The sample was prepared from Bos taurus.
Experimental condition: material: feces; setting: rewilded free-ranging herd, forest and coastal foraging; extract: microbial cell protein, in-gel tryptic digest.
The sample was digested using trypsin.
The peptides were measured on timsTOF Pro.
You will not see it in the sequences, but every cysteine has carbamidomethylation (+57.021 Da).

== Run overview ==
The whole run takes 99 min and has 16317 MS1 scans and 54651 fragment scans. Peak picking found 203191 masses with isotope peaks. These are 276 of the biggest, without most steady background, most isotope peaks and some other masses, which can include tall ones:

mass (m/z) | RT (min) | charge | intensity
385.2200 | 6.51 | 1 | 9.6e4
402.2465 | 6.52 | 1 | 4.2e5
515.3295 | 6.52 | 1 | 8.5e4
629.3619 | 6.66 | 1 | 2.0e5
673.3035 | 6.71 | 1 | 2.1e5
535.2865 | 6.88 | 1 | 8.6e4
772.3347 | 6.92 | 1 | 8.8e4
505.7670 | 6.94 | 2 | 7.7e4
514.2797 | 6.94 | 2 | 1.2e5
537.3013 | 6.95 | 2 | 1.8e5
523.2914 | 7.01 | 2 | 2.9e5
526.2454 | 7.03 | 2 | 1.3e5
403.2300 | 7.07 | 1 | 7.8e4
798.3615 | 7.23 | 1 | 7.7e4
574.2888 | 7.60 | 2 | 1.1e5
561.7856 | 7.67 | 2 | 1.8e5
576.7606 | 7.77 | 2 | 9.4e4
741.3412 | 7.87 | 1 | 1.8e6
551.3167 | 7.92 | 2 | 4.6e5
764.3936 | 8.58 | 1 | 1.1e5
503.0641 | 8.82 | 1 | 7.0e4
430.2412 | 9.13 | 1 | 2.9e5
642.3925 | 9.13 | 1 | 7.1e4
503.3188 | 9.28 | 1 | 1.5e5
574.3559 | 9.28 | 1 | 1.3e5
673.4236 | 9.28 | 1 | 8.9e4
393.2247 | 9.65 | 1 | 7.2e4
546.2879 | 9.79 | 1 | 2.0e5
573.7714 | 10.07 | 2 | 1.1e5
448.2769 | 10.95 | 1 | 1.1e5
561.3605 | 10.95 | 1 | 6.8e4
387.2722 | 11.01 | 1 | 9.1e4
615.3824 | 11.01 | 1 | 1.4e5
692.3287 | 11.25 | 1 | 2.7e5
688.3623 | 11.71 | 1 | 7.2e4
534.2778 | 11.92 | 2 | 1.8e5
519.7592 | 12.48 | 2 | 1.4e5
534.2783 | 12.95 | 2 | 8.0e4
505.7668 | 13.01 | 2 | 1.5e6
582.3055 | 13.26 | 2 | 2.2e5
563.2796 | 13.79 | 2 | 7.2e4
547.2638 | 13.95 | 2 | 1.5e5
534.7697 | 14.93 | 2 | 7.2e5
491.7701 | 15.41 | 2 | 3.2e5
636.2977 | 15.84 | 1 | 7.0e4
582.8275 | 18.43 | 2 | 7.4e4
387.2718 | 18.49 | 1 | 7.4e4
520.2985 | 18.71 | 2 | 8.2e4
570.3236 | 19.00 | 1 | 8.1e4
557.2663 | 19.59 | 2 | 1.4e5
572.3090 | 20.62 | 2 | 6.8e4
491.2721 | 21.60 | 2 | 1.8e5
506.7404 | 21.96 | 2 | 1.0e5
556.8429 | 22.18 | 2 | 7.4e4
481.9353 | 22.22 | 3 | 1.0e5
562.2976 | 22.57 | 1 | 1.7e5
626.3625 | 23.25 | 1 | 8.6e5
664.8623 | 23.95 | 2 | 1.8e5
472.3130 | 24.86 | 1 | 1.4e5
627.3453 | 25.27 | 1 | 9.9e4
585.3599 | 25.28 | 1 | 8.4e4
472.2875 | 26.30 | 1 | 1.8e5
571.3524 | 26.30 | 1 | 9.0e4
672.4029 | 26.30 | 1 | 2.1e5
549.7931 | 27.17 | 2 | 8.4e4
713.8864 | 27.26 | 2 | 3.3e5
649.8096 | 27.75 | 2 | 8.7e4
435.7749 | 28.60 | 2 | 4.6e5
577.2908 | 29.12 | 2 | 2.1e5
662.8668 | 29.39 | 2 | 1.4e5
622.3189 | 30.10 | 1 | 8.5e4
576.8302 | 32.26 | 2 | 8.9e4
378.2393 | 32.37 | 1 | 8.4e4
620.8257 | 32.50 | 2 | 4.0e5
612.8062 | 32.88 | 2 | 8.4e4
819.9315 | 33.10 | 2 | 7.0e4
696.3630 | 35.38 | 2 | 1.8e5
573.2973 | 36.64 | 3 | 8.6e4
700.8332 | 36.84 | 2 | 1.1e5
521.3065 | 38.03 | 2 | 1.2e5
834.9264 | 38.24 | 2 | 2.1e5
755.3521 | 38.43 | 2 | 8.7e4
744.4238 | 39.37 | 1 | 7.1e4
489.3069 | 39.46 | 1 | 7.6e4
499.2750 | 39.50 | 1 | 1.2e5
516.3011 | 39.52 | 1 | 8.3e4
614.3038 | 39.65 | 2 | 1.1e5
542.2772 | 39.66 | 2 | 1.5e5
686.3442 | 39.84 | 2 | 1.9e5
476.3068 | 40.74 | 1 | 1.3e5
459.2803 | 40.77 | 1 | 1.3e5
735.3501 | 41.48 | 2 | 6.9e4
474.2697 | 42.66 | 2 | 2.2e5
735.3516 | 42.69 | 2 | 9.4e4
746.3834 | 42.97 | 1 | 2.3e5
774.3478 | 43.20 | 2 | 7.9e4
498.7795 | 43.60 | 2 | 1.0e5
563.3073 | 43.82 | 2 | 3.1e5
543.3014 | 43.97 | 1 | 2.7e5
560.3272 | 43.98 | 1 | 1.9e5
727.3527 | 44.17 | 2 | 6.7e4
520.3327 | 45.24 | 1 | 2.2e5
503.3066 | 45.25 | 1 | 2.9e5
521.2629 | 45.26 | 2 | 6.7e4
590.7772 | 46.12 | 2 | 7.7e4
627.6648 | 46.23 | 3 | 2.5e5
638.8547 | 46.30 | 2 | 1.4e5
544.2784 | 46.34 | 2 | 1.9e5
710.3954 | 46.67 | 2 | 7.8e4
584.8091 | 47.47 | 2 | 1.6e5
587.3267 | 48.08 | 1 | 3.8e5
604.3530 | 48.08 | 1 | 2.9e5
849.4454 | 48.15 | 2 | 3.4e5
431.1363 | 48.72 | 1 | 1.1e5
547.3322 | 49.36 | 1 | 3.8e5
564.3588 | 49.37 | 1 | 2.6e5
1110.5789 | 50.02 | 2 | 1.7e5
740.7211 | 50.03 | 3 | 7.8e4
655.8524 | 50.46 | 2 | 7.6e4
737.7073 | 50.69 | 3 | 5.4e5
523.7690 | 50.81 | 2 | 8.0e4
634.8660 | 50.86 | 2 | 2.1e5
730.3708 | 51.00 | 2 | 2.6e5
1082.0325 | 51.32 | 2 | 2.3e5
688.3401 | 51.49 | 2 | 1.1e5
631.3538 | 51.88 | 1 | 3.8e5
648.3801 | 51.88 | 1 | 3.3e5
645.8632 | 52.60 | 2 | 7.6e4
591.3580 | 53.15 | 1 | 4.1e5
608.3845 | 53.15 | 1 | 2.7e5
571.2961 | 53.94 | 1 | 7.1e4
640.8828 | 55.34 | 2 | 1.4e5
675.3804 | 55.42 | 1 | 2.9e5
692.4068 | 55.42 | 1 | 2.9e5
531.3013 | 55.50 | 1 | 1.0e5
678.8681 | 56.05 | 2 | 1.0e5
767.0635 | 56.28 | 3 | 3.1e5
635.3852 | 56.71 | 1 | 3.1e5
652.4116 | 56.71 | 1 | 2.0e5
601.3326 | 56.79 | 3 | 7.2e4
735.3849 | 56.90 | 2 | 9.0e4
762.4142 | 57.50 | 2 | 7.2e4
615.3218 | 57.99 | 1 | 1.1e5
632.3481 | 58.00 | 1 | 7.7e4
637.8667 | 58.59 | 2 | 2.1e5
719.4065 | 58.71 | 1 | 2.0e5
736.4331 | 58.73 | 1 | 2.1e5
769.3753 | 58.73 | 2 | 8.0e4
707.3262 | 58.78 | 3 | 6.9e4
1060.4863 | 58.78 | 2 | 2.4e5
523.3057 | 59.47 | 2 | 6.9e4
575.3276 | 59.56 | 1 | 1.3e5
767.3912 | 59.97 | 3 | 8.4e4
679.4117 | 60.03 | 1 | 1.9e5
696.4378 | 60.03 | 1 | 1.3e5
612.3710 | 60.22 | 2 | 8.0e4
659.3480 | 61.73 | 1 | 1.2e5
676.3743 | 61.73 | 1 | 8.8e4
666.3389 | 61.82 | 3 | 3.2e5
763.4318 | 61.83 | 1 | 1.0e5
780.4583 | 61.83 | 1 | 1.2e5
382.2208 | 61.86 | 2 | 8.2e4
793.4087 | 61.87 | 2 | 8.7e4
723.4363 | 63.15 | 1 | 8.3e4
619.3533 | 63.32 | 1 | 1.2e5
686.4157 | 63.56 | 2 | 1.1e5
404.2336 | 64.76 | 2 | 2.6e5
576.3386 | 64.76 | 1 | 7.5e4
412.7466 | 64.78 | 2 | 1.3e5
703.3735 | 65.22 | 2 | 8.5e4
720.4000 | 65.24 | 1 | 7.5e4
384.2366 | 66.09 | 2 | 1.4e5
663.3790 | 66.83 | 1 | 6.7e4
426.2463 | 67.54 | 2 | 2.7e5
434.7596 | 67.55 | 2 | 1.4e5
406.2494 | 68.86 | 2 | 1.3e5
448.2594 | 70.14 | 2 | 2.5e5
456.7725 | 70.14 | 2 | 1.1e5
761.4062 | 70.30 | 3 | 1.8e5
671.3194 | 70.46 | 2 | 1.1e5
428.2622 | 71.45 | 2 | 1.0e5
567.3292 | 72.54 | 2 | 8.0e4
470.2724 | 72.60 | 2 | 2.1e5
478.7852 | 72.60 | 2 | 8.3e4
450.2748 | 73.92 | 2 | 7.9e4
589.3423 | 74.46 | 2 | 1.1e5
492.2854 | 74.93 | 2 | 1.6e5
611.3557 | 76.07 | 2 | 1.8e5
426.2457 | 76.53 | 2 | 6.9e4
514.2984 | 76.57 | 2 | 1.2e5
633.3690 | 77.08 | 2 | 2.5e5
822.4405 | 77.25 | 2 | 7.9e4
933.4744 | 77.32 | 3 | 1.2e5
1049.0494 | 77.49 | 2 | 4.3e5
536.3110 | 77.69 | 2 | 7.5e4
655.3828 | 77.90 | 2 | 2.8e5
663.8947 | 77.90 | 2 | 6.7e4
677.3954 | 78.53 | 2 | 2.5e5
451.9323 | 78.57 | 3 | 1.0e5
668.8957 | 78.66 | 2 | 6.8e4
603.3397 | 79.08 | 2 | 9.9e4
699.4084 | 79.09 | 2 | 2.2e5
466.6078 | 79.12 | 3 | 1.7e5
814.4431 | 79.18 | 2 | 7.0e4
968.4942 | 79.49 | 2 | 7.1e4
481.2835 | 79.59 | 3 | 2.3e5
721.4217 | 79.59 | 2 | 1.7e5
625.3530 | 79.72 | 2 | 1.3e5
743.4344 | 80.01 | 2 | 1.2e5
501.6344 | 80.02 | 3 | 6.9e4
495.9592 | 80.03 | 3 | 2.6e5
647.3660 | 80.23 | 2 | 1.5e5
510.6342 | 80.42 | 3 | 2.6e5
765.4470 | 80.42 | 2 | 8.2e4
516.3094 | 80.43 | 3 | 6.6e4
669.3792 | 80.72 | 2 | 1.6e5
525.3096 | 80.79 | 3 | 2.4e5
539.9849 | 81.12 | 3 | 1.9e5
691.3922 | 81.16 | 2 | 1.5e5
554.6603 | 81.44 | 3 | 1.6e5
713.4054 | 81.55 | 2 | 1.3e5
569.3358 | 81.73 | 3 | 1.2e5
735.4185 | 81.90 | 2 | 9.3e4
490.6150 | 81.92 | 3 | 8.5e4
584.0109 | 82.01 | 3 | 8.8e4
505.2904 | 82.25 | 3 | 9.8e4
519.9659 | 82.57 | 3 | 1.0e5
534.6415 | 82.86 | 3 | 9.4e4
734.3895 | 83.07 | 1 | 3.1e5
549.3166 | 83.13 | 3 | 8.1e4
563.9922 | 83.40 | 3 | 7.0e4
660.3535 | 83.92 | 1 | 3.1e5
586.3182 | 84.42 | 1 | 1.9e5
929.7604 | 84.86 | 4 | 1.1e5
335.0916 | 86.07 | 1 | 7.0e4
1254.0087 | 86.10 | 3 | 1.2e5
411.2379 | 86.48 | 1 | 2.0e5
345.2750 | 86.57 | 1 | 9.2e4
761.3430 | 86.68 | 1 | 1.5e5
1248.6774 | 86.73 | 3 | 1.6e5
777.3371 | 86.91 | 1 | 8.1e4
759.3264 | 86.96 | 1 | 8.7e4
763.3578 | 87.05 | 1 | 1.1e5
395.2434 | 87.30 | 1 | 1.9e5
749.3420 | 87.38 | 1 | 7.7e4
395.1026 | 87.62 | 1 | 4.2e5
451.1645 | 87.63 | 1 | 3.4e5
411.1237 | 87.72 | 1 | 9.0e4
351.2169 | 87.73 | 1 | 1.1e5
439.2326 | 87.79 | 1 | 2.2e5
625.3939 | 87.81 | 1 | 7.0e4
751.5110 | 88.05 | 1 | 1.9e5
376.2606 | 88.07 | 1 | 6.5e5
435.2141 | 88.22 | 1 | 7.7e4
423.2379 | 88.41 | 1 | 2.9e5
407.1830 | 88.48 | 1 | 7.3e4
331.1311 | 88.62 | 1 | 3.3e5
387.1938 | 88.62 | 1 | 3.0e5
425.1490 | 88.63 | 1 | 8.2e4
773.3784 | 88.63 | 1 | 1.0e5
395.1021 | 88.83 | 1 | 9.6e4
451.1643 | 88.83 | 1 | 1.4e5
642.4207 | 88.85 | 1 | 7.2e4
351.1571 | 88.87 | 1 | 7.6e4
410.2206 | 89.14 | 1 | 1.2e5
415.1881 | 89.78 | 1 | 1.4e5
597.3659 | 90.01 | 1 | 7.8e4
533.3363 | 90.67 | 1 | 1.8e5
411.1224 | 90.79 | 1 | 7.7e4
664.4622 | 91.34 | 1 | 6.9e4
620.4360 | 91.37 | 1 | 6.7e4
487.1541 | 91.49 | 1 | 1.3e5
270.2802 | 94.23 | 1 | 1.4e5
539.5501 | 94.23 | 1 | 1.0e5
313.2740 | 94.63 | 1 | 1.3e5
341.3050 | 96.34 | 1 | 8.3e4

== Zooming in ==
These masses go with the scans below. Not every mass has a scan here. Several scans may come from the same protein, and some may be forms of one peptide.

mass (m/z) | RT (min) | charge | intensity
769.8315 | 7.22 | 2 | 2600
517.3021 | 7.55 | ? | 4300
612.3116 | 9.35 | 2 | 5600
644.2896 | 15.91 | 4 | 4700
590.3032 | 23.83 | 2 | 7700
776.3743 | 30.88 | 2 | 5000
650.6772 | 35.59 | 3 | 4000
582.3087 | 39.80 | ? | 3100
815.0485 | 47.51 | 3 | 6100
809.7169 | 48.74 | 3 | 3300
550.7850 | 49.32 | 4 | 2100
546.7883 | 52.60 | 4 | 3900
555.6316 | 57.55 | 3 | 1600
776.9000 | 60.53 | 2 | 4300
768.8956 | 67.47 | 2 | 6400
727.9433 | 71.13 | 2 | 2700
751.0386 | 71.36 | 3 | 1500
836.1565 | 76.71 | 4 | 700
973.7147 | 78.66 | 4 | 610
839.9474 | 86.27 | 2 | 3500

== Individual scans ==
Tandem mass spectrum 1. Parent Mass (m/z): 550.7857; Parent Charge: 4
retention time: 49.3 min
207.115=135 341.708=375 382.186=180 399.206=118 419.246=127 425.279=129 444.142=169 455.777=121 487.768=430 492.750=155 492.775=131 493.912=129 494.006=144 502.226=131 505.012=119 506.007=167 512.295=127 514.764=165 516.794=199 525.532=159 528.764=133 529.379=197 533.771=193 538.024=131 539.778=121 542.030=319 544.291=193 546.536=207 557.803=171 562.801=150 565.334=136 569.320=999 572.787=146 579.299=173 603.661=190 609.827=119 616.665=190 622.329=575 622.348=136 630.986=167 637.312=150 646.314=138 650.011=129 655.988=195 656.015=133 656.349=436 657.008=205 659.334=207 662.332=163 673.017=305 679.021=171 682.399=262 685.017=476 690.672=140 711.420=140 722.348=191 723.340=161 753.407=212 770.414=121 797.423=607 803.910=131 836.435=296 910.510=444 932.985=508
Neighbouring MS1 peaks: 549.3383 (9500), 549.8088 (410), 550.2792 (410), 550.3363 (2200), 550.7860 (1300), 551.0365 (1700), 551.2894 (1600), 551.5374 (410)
Marked peaks:
399.206 → y3 +HSR
512.295 → y4 +I
569.320 → y5 +G
682.399 → y6 +L
341.708 → y6++
797.423 → y7 +D
910.510 → y8 +I
932.985 → y17++
622.329 → y17+++
656.015 → y18+++ +T
685.017 → y19+++ +S
382.186 → y3-NH3
637.312 → b12-NH3++
207.115 → a2
546.536 → precursor-NH3++++
Assignment: FSTGGSNRPAIW(ox)IDLGIHSR
How sure: outside chance
Lower-ranked matches: FSTGGSNRP(ox)AIWIDLGIHSR, outside chance
Localization is not certain.
Source protein: Carboxypeptidase A1 (CPA1, P00730), if the peptide is right

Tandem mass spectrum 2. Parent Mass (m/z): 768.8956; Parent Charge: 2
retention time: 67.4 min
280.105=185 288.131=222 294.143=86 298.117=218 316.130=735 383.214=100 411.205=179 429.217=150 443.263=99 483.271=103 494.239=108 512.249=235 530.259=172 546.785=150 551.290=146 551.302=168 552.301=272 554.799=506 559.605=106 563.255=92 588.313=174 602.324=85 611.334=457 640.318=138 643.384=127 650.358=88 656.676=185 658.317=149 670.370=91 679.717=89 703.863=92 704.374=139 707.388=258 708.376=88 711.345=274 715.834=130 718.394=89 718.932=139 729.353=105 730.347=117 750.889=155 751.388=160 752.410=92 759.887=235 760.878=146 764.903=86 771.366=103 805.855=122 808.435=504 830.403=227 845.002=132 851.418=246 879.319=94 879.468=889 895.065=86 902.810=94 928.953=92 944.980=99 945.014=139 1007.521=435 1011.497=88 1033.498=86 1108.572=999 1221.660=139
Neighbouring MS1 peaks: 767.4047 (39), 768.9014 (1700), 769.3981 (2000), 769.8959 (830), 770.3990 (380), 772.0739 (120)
Marked peaks:
551.302 → y4
650.358 → y5 +V
707.388 → y6 +G
808.435 → y7 +T
879.468 → y8 +A
1007.521 → y9 +Q
1108.572 → y10 +T
554.799 → y10++
1221.660 → y11 +I
611.334 → y11++
704.374 → y12++ +W
316.130 → b2 +EW
429.217 → b3 +I
530.259 → b4 +T
658.317 → b5 +Q
729.353 → b6 +A
830.403 → b7 +T
602.324 → y11-H2O++
298.117 → b2-H2O
411.205 → b3-H2O
512.249 → b4-H2O
640.318 → b5-H2O
711.345 → b6-H2O
288.131 → a2
759.887 → precursor-H2O++
Assignment: EWITQATGVWFAK
How sure: secure
Lower-ranked matches: none
Source protein: Carboxypeptidase A1 (CPA1, P00730)

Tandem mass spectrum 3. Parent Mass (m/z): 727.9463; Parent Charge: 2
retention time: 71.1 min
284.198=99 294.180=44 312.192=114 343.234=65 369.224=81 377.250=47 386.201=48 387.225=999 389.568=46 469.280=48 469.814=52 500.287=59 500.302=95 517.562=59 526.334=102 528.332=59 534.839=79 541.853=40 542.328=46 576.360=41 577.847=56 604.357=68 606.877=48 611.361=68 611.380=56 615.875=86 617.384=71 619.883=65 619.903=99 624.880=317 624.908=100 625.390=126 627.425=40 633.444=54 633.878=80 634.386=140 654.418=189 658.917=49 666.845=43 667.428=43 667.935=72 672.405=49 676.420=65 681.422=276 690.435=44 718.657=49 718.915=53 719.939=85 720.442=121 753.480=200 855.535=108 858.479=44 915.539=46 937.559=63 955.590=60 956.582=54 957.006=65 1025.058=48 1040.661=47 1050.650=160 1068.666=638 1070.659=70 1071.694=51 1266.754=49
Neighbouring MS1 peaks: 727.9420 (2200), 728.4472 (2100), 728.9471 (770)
Marked peaks:
387.225 → y4
500.302 → y5 +I
654.418 → b6
753.480 → b7 +V
377.250 → b7++
955.590 → b9 +TT
1068.666 → b10 +I
534.839 → b10++
1266.754 → b12 +PT
633.878 → b12++
690.435 → b13++ +I
937.559 → b9-H2O
1050.650 → b10-H2O
624.880 → b12-H2O++
681.422 → b13-H2O++
294.180 → internal-TIP-H2O
312.192 → internal-TIP
Assignment: LKLGEIVTTIPTIG
How sure: favoured
Lower-ranked matches: none
Source protein: ADP-ribosylation factor 4 (ARF4, Q3SZF2) (or a close relative), if the peptide is right

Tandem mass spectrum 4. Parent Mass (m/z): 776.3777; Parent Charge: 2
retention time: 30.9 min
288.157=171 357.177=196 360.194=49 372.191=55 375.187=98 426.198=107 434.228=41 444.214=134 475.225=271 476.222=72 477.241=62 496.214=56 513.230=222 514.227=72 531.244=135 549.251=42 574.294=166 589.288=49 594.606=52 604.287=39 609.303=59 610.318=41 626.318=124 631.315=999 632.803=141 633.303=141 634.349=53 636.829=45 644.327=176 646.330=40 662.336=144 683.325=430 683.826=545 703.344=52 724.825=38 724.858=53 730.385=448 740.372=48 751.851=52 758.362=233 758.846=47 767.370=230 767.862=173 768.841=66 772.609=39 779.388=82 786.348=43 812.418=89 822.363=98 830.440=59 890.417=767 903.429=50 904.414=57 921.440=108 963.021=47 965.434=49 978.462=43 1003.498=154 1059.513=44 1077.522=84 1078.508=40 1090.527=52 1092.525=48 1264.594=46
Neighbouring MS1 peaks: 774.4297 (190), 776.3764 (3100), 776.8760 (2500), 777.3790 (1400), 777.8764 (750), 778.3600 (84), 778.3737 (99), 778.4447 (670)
Marked peaks:
360.194 → y3 +ANR
475.225 → y4 +D
574.294 → y5 +V
631.315 → y6 +G
730.385 → y7 +V
890.417 → y8 +C
1003.498 → y9 +L
1090.527 → y10 +S
589.288 → y11++ +S
1264.594 → y12 +S
632.803 → y12++
683.325 → y13++ +T
288.157 → b3 +SVT
375.187 → b4 +S
549.251 → b6 +SS
662.336 → b7 +L
822.363 → b8 +C
921.440 → b9 +V
978.462 → b10 +G
1077.522 → b11 +V
357.177 → b4-H2O
444.214 → b5-H2O
531.244 → b6-H2O
644.327 → b7-H2O
903.429 → b9-H2O
1059.513 → b11-H2O
767.370 → precursor-H2O++
767.862 → precursor-NH3++
633.303 → y12++ isotope
683.826 → y13++ isotope
Assignment: SVTSSSLCVGVDANR
How sure: secure
Lower-ranked matches: none
Source protein: Carboxypeptidase A1 (CPA1, P00730)

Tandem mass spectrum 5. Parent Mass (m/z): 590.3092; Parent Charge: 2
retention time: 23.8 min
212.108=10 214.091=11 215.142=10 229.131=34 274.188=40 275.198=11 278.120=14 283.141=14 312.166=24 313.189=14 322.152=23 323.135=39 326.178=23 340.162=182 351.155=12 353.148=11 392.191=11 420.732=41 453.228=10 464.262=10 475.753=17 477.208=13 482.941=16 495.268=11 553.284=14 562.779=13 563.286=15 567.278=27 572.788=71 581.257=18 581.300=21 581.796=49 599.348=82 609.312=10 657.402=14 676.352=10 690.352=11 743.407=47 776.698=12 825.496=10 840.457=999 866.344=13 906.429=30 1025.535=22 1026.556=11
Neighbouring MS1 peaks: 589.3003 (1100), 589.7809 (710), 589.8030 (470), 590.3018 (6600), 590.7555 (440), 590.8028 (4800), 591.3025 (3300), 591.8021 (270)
Marked peaks:
274.188 → y2 +VR
599.348 → y5 +PID
743.407 → y7 +GS
840.457 → y8 +P
420.732 → y8++
1025.535 → y10 +GQ
340.162 → b4
581.257 → b7 +PGS
906.429 → b10 +PID
475.753 → y9-H2O++
553.284 → y11-NH3++
322.152 → b4-H2O
323.135 → b4-NH3
477.208 → b6-NH3
312.166 → a4
581.300 → precursor-H2O++
581.796 → precursor-NH3++
283.141 → internal-PGQ
567.278 → internal-PGSPID
Assignment: GPGQPGSPIDVR
How sure: probable
Lower-ranked matches: none
Source protein: Carboxypeptidase A1 (CPA1, P00730)

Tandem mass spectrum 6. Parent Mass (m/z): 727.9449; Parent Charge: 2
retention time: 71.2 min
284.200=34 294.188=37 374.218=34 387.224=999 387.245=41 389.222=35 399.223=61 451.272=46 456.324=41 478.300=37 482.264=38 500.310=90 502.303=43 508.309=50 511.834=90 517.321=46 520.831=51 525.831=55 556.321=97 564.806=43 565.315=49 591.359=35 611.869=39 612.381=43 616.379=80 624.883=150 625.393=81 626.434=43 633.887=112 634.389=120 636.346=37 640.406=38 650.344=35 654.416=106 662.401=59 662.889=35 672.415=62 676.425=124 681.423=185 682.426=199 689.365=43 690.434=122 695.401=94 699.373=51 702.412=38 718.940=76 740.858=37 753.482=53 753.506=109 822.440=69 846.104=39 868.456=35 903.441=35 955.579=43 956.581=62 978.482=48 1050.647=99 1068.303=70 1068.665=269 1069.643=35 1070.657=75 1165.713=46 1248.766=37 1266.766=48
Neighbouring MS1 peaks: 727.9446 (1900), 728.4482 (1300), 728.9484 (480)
Marked peaks:
387.224 → y4
500.310 → y5 +I
702.412 → y7 +TT
654.416 → b6
753.482 → b7 +V
955.579 → b9 +TT
478.300 → b9++
1068.665 → b10 +I
1165.713 → b11 +P
1266.766 → b12 +T
633.887 → b12++
690.434 → b13++ +I
662.401 → y13-H2O++
662.889 → y13-NH3++
1050.647 → b10-H2O
525.831 → b10-H2O++
1248.766 → b12-H2O
624.883 → b12-H2O++
681.423 → b13-H2O++
718.940 → precursor-H2O++
399.223 → internal-GEIV
634.389 → b12++ isotope
Assignment: LKLGEIVTTIPTIG
How sure: secure
Lower-ranked matches: none
Source protein: ADP-ribosylation factor 4 (ARF4, Q3SZF2) (or a close relative)

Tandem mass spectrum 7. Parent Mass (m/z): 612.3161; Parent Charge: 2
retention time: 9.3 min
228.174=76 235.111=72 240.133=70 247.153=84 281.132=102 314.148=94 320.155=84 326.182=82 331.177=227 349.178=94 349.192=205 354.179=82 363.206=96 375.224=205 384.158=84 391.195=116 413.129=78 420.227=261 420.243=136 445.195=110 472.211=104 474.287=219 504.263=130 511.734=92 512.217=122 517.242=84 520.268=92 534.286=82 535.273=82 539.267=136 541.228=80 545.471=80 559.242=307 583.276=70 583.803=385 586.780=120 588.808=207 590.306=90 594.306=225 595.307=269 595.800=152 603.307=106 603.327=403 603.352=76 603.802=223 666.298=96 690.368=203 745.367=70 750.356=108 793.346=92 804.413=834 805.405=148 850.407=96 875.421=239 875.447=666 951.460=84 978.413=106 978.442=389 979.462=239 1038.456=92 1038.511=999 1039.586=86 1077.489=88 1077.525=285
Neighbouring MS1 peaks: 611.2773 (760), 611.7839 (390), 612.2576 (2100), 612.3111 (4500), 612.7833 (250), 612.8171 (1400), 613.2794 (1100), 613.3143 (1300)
Marked peaks:
375.224 → y3 +EVK
474.287 → y4 +V
603.327 → y5 +E
690.368 → y6 +S
804.413 → y7 +N
875.447 → y8 +A
1038.511 → y9 +Y
583.803 → y10++ +K
349.192 → b3 +GKY
420.227 → b4 +A
750.356 → b7 +NSE
978.442 → b9 +VE
1077.525 → b10 +V
539.267 → b10++
331.177 → b3-H2O
517.242 → b5-NH3
603.307 → precursor-H2O++
603.802 → precursor-NH3++
363.206 → internal-KYA
445.195 → internal-SEVE
Assignment: GKYANSEVEVK
How sure: secure
Lower-ranked matches: none
Source protein: Carboxypeptidase A1 (CPA1, P00730)

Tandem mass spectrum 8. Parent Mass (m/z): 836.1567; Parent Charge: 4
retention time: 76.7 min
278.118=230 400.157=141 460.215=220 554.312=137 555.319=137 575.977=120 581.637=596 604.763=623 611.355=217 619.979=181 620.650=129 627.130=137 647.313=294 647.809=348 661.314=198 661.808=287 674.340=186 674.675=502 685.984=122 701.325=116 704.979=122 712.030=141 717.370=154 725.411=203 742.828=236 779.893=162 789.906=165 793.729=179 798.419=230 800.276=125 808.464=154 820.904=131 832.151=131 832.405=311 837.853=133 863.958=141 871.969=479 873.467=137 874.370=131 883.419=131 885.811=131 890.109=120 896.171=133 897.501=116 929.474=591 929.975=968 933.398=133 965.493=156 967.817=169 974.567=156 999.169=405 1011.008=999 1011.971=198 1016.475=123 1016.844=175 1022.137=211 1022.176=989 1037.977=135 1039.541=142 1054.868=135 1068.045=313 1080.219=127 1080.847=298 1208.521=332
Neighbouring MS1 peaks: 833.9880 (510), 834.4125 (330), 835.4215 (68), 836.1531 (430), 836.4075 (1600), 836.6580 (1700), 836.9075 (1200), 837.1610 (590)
Marked peaks:
808.464 → y7
554.312 → y10++ +VAE
798.419 → y14++
871.969 → y15++ +F
581.637 → y15+++
929.474 → y16++ +D
619.979 → y16+++
1011.008 → y17++ +Y
674.340 → y17+++
712.030 → y18+++ +I
1022.176 → y26+++
278.118 → b2 +NY
1208.521 → b10
604.763 → b10++
661.314 → b11++ +I
742.828 → b12++ +Y
789.906 → y14-NH3++
929.975 → y16++ isotope
Assignment: NYATYHTLDEIYDFM(ox)DLLVAEHPQLVSK
How sure: probable
Lower-ranked matches: none
Source protein: Carboxypeptidase A1 (CPA1, P00730)

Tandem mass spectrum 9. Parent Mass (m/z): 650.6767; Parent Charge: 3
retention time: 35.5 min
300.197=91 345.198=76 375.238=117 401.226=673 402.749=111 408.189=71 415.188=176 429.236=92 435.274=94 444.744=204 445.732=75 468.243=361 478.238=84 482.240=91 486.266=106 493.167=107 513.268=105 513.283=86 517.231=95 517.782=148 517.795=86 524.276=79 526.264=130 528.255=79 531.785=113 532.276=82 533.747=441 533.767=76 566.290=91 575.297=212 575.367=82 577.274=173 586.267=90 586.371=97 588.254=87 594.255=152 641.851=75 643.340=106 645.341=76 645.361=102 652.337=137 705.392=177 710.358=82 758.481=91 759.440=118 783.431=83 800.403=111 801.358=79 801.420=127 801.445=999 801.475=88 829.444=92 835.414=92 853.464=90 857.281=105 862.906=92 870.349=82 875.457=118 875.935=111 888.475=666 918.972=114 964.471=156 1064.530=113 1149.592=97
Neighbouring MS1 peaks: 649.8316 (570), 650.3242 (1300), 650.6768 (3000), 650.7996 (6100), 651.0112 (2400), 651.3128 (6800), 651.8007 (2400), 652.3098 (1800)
Marked peaks:
375.238 → y3 +TVR
801.445 → y7
401.226 → y7++
888.475 → y8 +S
444.744 → y8++
875.457 → y15++
918.972 → y16++ +S
300.197 → b3 +LSV
429.236 → b4 +E
800.403 → b7 +KDQ
482.240 → b8++ +Y
531.785 → b9++ +V
1149.592 → b10 +S
575.297 → b10++
783.431 → y7-H2O
566.290 → b10-H2O++
Assignment: LSVEKDQYVSPETVTVR
How sure: secure
Lower-ranked matches: none
Source protein: Sushi domain-containing protein (G3N0S9)

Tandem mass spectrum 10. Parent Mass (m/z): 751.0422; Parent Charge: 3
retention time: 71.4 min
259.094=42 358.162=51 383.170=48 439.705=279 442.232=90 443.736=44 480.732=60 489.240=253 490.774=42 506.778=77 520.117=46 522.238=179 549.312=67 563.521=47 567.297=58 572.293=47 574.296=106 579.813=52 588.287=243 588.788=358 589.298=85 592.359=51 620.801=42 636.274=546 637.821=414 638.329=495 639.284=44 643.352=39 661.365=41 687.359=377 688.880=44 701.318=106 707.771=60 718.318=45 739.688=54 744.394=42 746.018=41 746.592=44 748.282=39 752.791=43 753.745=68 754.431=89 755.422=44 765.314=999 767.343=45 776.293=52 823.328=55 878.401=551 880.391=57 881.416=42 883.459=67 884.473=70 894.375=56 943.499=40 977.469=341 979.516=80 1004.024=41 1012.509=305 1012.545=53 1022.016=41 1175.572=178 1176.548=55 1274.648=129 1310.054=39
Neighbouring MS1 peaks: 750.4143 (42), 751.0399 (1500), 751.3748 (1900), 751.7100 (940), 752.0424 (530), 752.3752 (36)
Marked peaks:
522.238 → y4
636.274 → y5 +N
765.314 → y6 +E
383.170 → y6++
878.401 → y7 +L
439.705 → y7++
977.469 → y8 +V
489.240 → y8++
754.431 → b6
883.459 → b7 +E
442.232 → b7++
1012.509 → b8 +E
1175.572 → b9 +Y
588.287 → b9++
1274.648 → b10 +V
637.821 → b10++
687.359 → b11++ +V
701.318 → y6-CH4SO
748.282 → y6-NH3
480.732 → y8-NH3++
1012.545 → y9-CH4SO
259.094 → internal-EE
Assignment: (pyro)-QLRPLYEEYVVLENEM(ox)AR
How sure: secure
Lower-ranked matches: none
Source protein: Angiotensin-converting enzyme 2 (ACE2, Q58DD0)

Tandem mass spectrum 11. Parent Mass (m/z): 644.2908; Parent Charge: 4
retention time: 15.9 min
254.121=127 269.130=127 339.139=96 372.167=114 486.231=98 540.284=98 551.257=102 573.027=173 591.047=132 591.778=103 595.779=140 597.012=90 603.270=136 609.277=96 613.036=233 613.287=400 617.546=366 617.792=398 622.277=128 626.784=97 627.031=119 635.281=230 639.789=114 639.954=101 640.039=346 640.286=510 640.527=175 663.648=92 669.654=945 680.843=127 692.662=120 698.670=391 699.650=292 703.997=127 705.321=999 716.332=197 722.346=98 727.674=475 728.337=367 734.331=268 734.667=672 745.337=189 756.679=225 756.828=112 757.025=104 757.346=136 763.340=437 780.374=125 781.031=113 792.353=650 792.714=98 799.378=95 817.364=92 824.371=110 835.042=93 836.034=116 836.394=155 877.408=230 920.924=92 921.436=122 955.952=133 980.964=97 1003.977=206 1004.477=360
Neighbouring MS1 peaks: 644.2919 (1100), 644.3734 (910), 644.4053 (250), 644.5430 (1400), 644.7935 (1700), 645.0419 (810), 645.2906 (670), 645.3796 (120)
Marked peaks:
680.843 → y12++
877.408 → y15++ +ETY
920.924 → y16++ +S
705.321 → y18+++ +P(ox)C
734.331 → y19+++ +S
763.340 → y20+++ +S
792.353 → y21+++ +S
835.042 → y23+++ +GA
639.789 → precursor-H2O++++
640.039 → precursor-NH3++++
640.286 → precursor-NH3++++ isotope
734.667 → y19+++ isotope
Assignment: AGASSSP(ox)CSETYHGKYANSEVEVK
How sure: outside chance
Lower-ranked matches: none
Source protein: Carboxypeptidase A1 (CPA1, P00730), if the peptide is right

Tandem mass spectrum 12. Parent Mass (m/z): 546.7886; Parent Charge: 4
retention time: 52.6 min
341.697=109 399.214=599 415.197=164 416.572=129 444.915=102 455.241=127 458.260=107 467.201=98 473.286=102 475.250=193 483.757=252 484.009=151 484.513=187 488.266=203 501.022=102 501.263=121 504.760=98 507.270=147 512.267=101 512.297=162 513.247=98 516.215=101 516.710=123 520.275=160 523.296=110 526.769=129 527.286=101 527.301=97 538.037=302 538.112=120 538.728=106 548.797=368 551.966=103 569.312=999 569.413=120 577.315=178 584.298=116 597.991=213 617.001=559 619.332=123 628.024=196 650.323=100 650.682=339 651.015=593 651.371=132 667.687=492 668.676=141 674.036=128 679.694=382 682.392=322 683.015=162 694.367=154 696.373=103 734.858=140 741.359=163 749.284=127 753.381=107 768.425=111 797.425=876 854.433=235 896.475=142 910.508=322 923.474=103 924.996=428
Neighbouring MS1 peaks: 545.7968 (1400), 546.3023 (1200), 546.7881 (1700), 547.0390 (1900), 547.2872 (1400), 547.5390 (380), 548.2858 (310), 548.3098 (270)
Marked peaks:
399.214 → y3 +HSR
512.297 → y4 +I
569.312 → y5 +G
682.392 → y6 +L
341.697 → y6++
797.425 → y7 +D
910.508 → y8 +I
548.797 → y9++ +W
896.475 → y16++
597.991 → y16+++
924.996 → y17++ +G
617.001 → y17+++
650.682 → y18+++ +T
488.266 → y18++++
679.694 → y19+++ +S
694.367 → b13++
415.197 → internal-WID
696.373 → internal-PAIWID
651.015 → y18+++ isotope
Assignment: FSTGGSNRPAIWIDLGIHSR
How sure: secure
Lower-ranked matches: none
Source protein: Carboxypeptidase A1 (CPA1, P00730)

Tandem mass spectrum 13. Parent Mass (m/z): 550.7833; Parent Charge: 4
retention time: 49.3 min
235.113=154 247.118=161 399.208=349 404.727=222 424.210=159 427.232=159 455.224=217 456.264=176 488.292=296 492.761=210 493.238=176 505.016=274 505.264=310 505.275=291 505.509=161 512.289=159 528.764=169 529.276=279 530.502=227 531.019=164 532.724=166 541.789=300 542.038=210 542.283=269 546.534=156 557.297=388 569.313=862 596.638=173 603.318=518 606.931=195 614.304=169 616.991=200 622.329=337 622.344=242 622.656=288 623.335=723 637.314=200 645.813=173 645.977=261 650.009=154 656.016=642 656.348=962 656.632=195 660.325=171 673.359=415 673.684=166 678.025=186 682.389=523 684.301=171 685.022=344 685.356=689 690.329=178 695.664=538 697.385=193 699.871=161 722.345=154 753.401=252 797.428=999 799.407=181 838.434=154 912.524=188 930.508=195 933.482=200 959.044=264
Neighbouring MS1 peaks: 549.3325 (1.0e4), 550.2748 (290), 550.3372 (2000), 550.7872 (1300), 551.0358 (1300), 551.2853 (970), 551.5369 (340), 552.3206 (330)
Relative to scan 12, this peptide measures about 15.98 Da heavier. The peaks in common include that scan's y3, y4, y5, y6 and y7. Shifted by that mass, divided by the ion's charge: scan 12's y16+++ to 603.318, y17+++ to 622.329, y18+++ to 656.016, y19+++ to 685.022.
Marked peaks:
399.208 → y3 +HSR
512.289 → y4 +I
569.313 → y5 +G
682.389 → y6 +L
797.428 → y7 +D
697.385 → y12++
603.318 → y16+++
622.329 → y17+++ +G
656.016 → y18+++ +T
685.022 → y19+++ +S
645.813 → b12++
637.314 → b12-NH3++
546.534 → precursor-NH3++++
656.348 → y18+++ isotope
685.356 → y19+++ isotope
Assignment: FSTGGSNRPAIW(ox)IDLGIHSR
How sure: uncertain
Lower-ranked matches: FSTGGSNRP(ox)AIWIDLGIHSR, outside chance
Localization is not certain.
Source protein: Carboxypeptidase A1 (CPA1, P00730), if the peptide is right

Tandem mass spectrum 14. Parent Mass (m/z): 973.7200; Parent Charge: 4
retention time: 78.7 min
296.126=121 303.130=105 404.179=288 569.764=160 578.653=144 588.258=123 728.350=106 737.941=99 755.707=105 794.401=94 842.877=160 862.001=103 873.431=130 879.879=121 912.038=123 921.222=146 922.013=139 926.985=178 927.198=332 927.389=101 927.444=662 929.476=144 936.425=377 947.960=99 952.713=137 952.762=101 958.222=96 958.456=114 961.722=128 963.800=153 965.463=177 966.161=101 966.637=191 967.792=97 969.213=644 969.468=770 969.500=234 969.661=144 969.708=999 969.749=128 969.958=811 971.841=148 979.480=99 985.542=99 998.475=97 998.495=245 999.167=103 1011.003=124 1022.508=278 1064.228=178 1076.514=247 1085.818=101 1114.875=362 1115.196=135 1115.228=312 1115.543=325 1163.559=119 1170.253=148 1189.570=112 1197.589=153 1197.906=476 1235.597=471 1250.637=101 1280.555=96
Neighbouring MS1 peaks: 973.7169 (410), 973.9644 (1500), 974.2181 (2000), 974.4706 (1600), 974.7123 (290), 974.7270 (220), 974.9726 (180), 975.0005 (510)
Compared with scan 8, the neutral mass is about 550.25 Da heavier. Shared peaks include that scan's y16++ and y17++. Shifted by that mass, divided by the ion's charge: scan 8's b10++ to 879.879 (b15++ here), b11++ to 936.425 (b16++ here).
Marked peaks:
929.476 → y16++
1011.003 → y17++ +Y
1189.570 → y20++ +DEI
998.495 → y25+++
1076.514 → y27+++ +YA
1163.559 → y29+++ +FN
303.130 → b3 +STN
404.179 → b4 +T
879.879 → b15++
936.425 → b16++ +I
969.213 → precursor-H2O++++
969.468 → precursor-NH3++++
Assignment: STNTFNYATYHTLDEIYDFM(ox)DLLVAEHPQLVSK
How sure: probable
Lower-ranked matches: none
Source protein: Carboxypeptidase A1 (CPA1, P00730)

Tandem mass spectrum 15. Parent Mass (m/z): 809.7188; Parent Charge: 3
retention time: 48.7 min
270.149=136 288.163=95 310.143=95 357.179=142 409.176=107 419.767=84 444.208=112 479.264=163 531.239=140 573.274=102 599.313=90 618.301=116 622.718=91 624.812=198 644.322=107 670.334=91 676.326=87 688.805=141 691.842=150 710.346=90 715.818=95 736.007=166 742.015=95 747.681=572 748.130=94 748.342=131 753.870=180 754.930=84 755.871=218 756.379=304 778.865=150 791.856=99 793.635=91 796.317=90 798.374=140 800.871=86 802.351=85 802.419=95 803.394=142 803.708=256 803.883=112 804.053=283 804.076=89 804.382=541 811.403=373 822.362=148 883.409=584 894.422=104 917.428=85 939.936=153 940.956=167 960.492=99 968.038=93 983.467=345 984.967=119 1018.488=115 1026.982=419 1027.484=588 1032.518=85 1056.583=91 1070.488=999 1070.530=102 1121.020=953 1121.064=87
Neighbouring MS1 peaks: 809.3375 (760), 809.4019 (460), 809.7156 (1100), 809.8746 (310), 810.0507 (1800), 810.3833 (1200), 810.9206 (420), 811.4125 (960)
Against scan 4, this peptide measures about 875.39 Da heavier. Recurring here: scan 4's b8. Moved by the same mass, divided by the ion's charge: that scan's y11++ to 1026.982 (y19++ here), y12++ to 1070.488 (y20++ here), y13++ to 1121.020 (y21++ here).
Marked peaks:
479.264 → y5
894.422 → y8 +NWD
618.301 → y11++ +ANR
753.870 → y14++ +GVD
803.394 → y15++ +V
883.409 → y16++ +C
939.936 → y17++ +L
983.467 → y18++ +S
1026.982 → y19++ +S
1070.488 → y20++ +S
1121.020 → y21++ +T
747.681 → y21+++
822.362 → b8
917.428 → b17++
1032.518 → y9-H2O
1018.488 → y19-NH3++
270.149 → b3-H2O
357.179 → b4-H2O
444.208 → b5-H2O
531.239 → b6-H2O
644.322 → b7-H2O
803.708 → precursor-H2O+++
804.053 → precursor-NH3+++
804.382 → precursor-NH3+++ isotope
1027.484 → y19++ isotope
Assignment: SVTSSSLCVGVDANRNWDAGFGK
How sure: secure
Lower-ranked matches: none
Source protein: Carboxypeptidase A1 (CPA1, P00730)

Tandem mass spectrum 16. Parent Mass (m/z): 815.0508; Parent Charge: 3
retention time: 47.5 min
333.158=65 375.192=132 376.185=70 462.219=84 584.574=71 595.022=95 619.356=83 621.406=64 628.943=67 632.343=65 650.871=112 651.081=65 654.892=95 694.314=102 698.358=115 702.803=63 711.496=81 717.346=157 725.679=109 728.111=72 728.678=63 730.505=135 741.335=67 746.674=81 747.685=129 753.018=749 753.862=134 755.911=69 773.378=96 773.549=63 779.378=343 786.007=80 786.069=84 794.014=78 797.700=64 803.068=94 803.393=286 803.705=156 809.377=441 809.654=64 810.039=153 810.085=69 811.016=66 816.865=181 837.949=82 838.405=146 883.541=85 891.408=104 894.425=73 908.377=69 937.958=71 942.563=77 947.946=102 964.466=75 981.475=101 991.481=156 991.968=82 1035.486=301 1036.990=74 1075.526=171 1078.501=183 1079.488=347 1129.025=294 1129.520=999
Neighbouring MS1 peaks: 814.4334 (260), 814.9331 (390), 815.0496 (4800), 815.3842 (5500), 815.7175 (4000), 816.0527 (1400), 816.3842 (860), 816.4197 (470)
Marked peaks: none
Assignment: none found

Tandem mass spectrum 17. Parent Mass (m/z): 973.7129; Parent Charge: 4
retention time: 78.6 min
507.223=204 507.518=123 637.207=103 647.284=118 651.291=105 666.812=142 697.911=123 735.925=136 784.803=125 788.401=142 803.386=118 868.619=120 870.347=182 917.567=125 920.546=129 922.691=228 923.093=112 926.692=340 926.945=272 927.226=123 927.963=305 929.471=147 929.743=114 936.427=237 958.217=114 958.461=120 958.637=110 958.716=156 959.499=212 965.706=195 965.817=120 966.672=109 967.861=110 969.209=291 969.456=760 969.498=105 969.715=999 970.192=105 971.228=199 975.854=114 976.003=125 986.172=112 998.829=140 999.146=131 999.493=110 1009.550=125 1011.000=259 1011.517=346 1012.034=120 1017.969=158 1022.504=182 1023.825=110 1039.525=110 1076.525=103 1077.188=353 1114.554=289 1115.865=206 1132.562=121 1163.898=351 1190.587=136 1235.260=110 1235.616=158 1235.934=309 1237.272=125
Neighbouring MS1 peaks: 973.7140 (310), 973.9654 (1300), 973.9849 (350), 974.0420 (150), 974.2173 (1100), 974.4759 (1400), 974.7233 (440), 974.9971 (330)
Marked peaks: none
Assignment: unidentified

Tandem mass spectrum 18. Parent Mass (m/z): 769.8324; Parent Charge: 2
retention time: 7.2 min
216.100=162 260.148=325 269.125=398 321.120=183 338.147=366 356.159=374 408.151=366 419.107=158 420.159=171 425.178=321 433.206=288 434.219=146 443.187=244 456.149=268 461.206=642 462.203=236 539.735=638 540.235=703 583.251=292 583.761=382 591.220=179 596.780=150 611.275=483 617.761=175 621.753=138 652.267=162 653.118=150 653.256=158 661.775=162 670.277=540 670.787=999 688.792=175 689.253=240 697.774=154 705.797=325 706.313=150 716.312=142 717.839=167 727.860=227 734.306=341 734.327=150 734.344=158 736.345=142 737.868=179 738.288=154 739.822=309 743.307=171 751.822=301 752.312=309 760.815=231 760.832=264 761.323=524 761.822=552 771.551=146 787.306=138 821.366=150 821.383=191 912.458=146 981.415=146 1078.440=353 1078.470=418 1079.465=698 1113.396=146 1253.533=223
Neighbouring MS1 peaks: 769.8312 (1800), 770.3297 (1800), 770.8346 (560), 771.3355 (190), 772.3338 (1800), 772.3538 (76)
Marked peaks:
734.344 → y6
821.383 → y7 +S
981.415 → y8 +C
1078.470 → y9 +P
539.735 → y9++
583.251 → y10++ +S
670.277 → y12++ +SS
705.797 → y13++ +A
734.306 → y14++ +G
461.206 → b6
617.761 → y11-H2O++
661.775 → y12-NH3++
269.125 → b4-H2O
356.159 → b5-H2O
443.187 → b6-H2O
540.235 → b7-H2O
787.306 → b9-H2O
433.206 → a6
760.832 → precursor-H2O++
761.323 → precursor-NH3++
761.822 → precursor-NH3++ isotope
Assignment: AGASSSPCSETYHGK
How sure: secure
Lower-ranked matches: none
Source protein: Carboxypeptidase A1 (CPA1, P00730)

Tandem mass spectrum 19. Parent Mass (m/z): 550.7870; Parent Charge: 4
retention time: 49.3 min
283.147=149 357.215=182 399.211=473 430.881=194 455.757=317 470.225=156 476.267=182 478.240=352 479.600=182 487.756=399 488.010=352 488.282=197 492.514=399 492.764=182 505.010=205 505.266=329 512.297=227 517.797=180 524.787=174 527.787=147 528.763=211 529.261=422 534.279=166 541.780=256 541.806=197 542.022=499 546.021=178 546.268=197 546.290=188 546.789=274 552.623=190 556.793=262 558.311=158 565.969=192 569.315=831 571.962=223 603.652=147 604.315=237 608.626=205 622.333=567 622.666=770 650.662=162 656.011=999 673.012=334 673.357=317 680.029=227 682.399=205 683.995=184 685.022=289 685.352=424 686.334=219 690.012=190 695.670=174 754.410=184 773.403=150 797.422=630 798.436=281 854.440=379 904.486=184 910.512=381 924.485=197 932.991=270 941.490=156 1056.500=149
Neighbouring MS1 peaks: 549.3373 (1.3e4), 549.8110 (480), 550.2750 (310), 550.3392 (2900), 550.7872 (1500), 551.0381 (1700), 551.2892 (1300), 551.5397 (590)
Compared with scan 12, the neutral mass is about 15.99 Da heavier. Shared peaks include scan 12's y3, y4, y5, y6, y7 and y8. Shifted by that mass, divided by the ion's charge: that scan's y9++ to 556.793, y16++ to 904.486, y17++ to 932.991, y17+++ to 622.333, y18+++ to 656.011.
Marked peaks:
399.211 → y3 +HSR
512.297 → y4 +I
569.315 → y5 +G
682.399 → y6 +L
797.422 → y7 +D
910.512 → y8 +I
455.757 → y8++
556.793 → y9++ +W(ox)
904.486 → y16++
932.991 → y17++ +G
622.333 → y17+++
656.011 → y18+++ +T
685.022 → y19+++ +S
924.485 → y17-NH3++
546.290 → precursor-H2O++++
622.666 → y17+++ isotope
685.352 → y19+++ isotope
Assignment: FSTGGSNRPAIW(ox)IDLGIHSR
How sure: probable
Lower-ranked matches: none
Source protein: Carboxypeptidase A1 (CPA1, P00730)

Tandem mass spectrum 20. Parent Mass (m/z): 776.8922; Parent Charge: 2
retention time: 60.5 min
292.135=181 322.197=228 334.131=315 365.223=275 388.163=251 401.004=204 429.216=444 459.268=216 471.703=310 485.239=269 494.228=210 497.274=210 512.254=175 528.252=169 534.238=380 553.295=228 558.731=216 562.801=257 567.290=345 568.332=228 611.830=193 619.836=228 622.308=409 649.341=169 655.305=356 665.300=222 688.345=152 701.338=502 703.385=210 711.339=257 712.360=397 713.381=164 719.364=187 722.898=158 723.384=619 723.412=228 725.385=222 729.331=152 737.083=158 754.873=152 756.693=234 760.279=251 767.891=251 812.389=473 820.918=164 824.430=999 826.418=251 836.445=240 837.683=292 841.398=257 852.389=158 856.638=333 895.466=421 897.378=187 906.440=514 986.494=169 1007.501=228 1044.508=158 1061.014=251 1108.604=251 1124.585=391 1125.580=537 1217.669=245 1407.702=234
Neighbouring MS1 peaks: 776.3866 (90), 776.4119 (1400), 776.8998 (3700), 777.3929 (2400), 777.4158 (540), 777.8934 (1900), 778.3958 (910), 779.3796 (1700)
Against scan 2, this peptide measures about 15.99 Da heavier. Shared peaks include scan 2's b3. Shifted by that mass: that scan's y4 to 567.290, y6 to 723.384, y7 to 824.430, y8 to 895.466, y10 to 1124.585.
Marked peaks:
365.223 → y3 +FAK
567.290 → y4 +W(ox)
723.384 → y6 +GV
824.430 → y7 +T
895.466 → y8 +A
1124.585 → y10 +TQ
562.801 → y10++
712.360 → y12++ +WI
429.216 → b3 +EWI
986.494 → b9
649.341 → y5-NH3
512.254 → b4-H2O
711.339 → b6-H2O
812.389 → b7-H2O
767.891 → precursor-H2O++
1125.580 → y10 isotope
Assignment: EWITQATGVW(ox)FAK
How sure: probable
Lower-ranked matches: none
Source protein: Carboxypeptidase A1 (CPA1, P00730)

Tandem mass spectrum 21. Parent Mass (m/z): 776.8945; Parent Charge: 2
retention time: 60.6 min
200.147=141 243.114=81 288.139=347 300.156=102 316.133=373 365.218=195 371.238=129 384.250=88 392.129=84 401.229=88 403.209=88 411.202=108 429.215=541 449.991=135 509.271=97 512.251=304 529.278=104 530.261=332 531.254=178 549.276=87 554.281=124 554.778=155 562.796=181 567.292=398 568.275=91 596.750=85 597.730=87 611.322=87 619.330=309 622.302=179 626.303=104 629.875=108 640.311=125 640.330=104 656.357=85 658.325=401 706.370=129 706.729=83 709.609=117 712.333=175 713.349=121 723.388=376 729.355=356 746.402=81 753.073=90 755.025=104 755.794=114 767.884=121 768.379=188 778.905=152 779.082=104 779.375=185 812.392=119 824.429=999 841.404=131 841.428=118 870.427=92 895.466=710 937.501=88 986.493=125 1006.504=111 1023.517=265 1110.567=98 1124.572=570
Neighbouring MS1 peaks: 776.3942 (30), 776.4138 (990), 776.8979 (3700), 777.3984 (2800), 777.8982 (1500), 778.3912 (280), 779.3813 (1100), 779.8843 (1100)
The same precursor as scan 20 and at about the same time. Recurring here: that scan's b9, y3, y4, y6, y7, y8, y10 and y10++.
Marked peaks:
365.218 → y3 +FAK
567.292 → y4 +W(ox)
723.388 → y6 +GV
824.429 → y7 +T
895.466 → y8 +A
1023.517 → y9 +Q
1124.572 → y10 +T
562.796 → y10++
619.330 → y11++ +I
316.133 → b2 +EW
429.215 → b3 +I
530.261 → b4 +T
658.325 → b5 +Q
729.355 → b6 +A
986.493 → b9 +TGV
1006.504 → y9-NH3
554.281 → y10-NH3++
411.202 → b3-H2O
512.251 → b4-H2O
640.311 → b5-H2O
712.333 → b6-NH3
812.392 → b7-H2O
767.884 → precursor-H2O++
768.379 → precursor-NH3++
529.278 → internal-WITQ
554.778 → y10-NH3++ isotope
Assignment: EWITQATGVW(ox)FAK
How sure: probable
Lower-ranked matches: none
Source protein: Carboxypeptidase A1 (CPA1, P00730)

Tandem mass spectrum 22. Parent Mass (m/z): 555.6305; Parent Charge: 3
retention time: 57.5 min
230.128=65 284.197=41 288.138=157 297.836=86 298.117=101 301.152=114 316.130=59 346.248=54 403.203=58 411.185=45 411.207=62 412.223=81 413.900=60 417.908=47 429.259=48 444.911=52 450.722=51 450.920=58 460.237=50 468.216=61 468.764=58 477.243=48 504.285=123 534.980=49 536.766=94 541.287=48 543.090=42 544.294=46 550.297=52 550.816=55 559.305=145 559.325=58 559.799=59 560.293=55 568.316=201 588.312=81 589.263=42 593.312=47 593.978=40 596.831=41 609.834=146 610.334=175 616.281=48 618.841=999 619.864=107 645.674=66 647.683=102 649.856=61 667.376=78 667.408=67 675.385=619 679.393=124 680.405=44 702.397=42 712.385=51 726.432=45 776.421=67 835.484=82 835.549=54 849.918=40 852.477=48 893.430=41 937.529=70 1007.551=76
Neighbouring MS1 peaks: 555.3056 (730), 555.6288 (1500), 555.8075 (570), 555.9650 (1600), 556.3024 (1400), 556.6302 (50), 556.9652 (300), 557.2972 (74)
Compared with scan 2, this peptide measures about 128.09 Da heavier. Recurring here: scan 2's b2. Shifted by that mass, divided by the ion's charge: scan 2's y4 to 679.393 (y5 here), y6 to 835.484 (y7 here), y8 to 1007.551 (y9 here), y10++ to 618.841 (y11++ here), y11++ to 675.385 (y12++ here).
Marked peaks:
346.248 → y3 +AKK
679.393 → y5 +WF
835.484 → y7 +GV
468.764 → y8++ +T
1007.551 → y9 +A
504.285 → y9++
568.316 → y10++ +Q
618.841 → y11++ +T
675.385 → y12++ +I
316.130 → b2 +EW
559.305 → y10-H2O++
559.799 → y10-NH3++
609.834 → y11-H2O++
610.334 → y11-NH3++
298.117 → b2-H2O
411.207 → b3-H2O
288.138 → a2
301.152 → internal-TQA
Assignment: EWITQATGVWFAKK
How sure: secure
Lower-ranked matches: none
Source protein: Carboxypeptidase A1 (CPA1, P00730)

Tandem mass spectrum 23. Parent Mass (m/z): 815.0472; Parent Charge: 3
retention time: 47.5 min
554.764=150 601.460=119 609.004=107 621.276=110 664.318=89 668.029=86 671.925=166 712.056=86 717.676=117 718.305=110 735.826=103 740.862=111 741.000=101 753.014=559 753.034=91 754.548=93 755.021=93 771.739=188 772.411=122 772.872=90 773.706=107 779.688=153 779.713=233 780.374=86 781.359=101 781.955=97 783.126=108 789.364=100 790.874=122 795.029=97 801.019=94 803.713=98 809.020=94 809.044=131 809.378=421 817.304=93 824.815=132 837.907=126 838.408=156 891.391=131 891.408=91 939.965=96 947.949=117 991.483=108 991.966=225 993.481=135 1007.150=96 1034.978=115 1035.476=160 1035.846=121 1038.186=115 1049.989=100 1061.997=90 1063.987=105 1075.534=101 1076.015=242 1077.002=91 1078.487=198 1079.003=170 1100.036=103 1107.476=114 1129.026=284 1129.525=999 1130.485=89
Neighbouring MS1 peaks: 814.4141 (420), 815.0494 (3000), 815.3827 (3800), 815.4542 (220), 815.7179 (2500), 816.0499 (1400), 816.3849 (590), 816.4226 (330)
Marked peaks: none
Assignment: no reliable match

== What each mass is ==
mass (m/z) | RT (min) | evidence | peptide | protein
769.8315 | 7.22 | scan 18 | AGASSSPCSETYHGK | CPA1
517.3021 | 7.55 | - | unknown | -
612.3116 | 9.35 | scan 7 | GKYANSEVEVK | CPA1
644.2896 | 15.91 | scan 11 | AGASSSP(ox)CSETYHGKYANSEVEVK (only a guess) | CPA1, if the peptide is right
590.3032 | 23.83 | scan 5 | GPGQPGSPIDVR | CPA1
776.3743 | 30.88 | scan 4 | SVTSSSLCVGVDANR | CPA1
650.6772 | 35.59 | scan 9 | LSVEKDQYVSPETVTVR | Sushi domain-containing protein (G3N0S9)
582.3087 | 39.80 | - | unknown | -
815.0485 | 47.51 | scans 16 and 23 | unknown | -
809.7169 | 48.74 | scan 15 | SVTSSSLCVGVDANRNWDAGFGK | CPA1
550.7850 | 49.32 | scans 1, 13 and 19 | FSTGGSNRPAIW(ox)IDLGIHSR | CPA1
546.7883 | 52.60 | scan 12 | FSTGGSNRPAIWIDLGIHSR | CPA1
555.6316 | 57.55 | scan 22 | EWITQATGVWFAKK | CPA1
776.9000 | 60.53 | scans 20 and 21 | EWITQATGVW(ox)FAK | CPA1
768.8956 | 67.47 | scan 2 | EWITQATGVWFAK | CPA1
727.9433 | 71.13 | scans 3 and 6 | LKLGEIVTTIPTIG | ARF4 (or a close relative)
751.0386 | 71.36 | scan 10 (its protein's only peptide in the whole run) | (pyro)-QLRPLYEEYVVLENEM(ox)AR | ACE2 (rests on one peptide)
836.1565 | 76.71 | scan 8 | NYATYHTLDEIYDFM(ox)DLLVAEHPQLVSK | CPA1
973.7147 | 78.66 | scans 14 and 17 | STNTFNYATYHTLDEIYDFM(ox)DLLVAEHPQLVSK | CPA1
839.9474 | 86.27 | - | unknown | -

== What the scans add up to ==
- Scans 2, 4, 5, 7, 8, 12, 14, 15, 18, 19, 20, 21 and 22: 10 peptides of Carboxypeptidase A1 (CPA1, P00730). These scans cover residues 55-66, 113-145, 162-195 and 241-287 of its 419 residues. Scans 1, 11 and 13 may belong here too.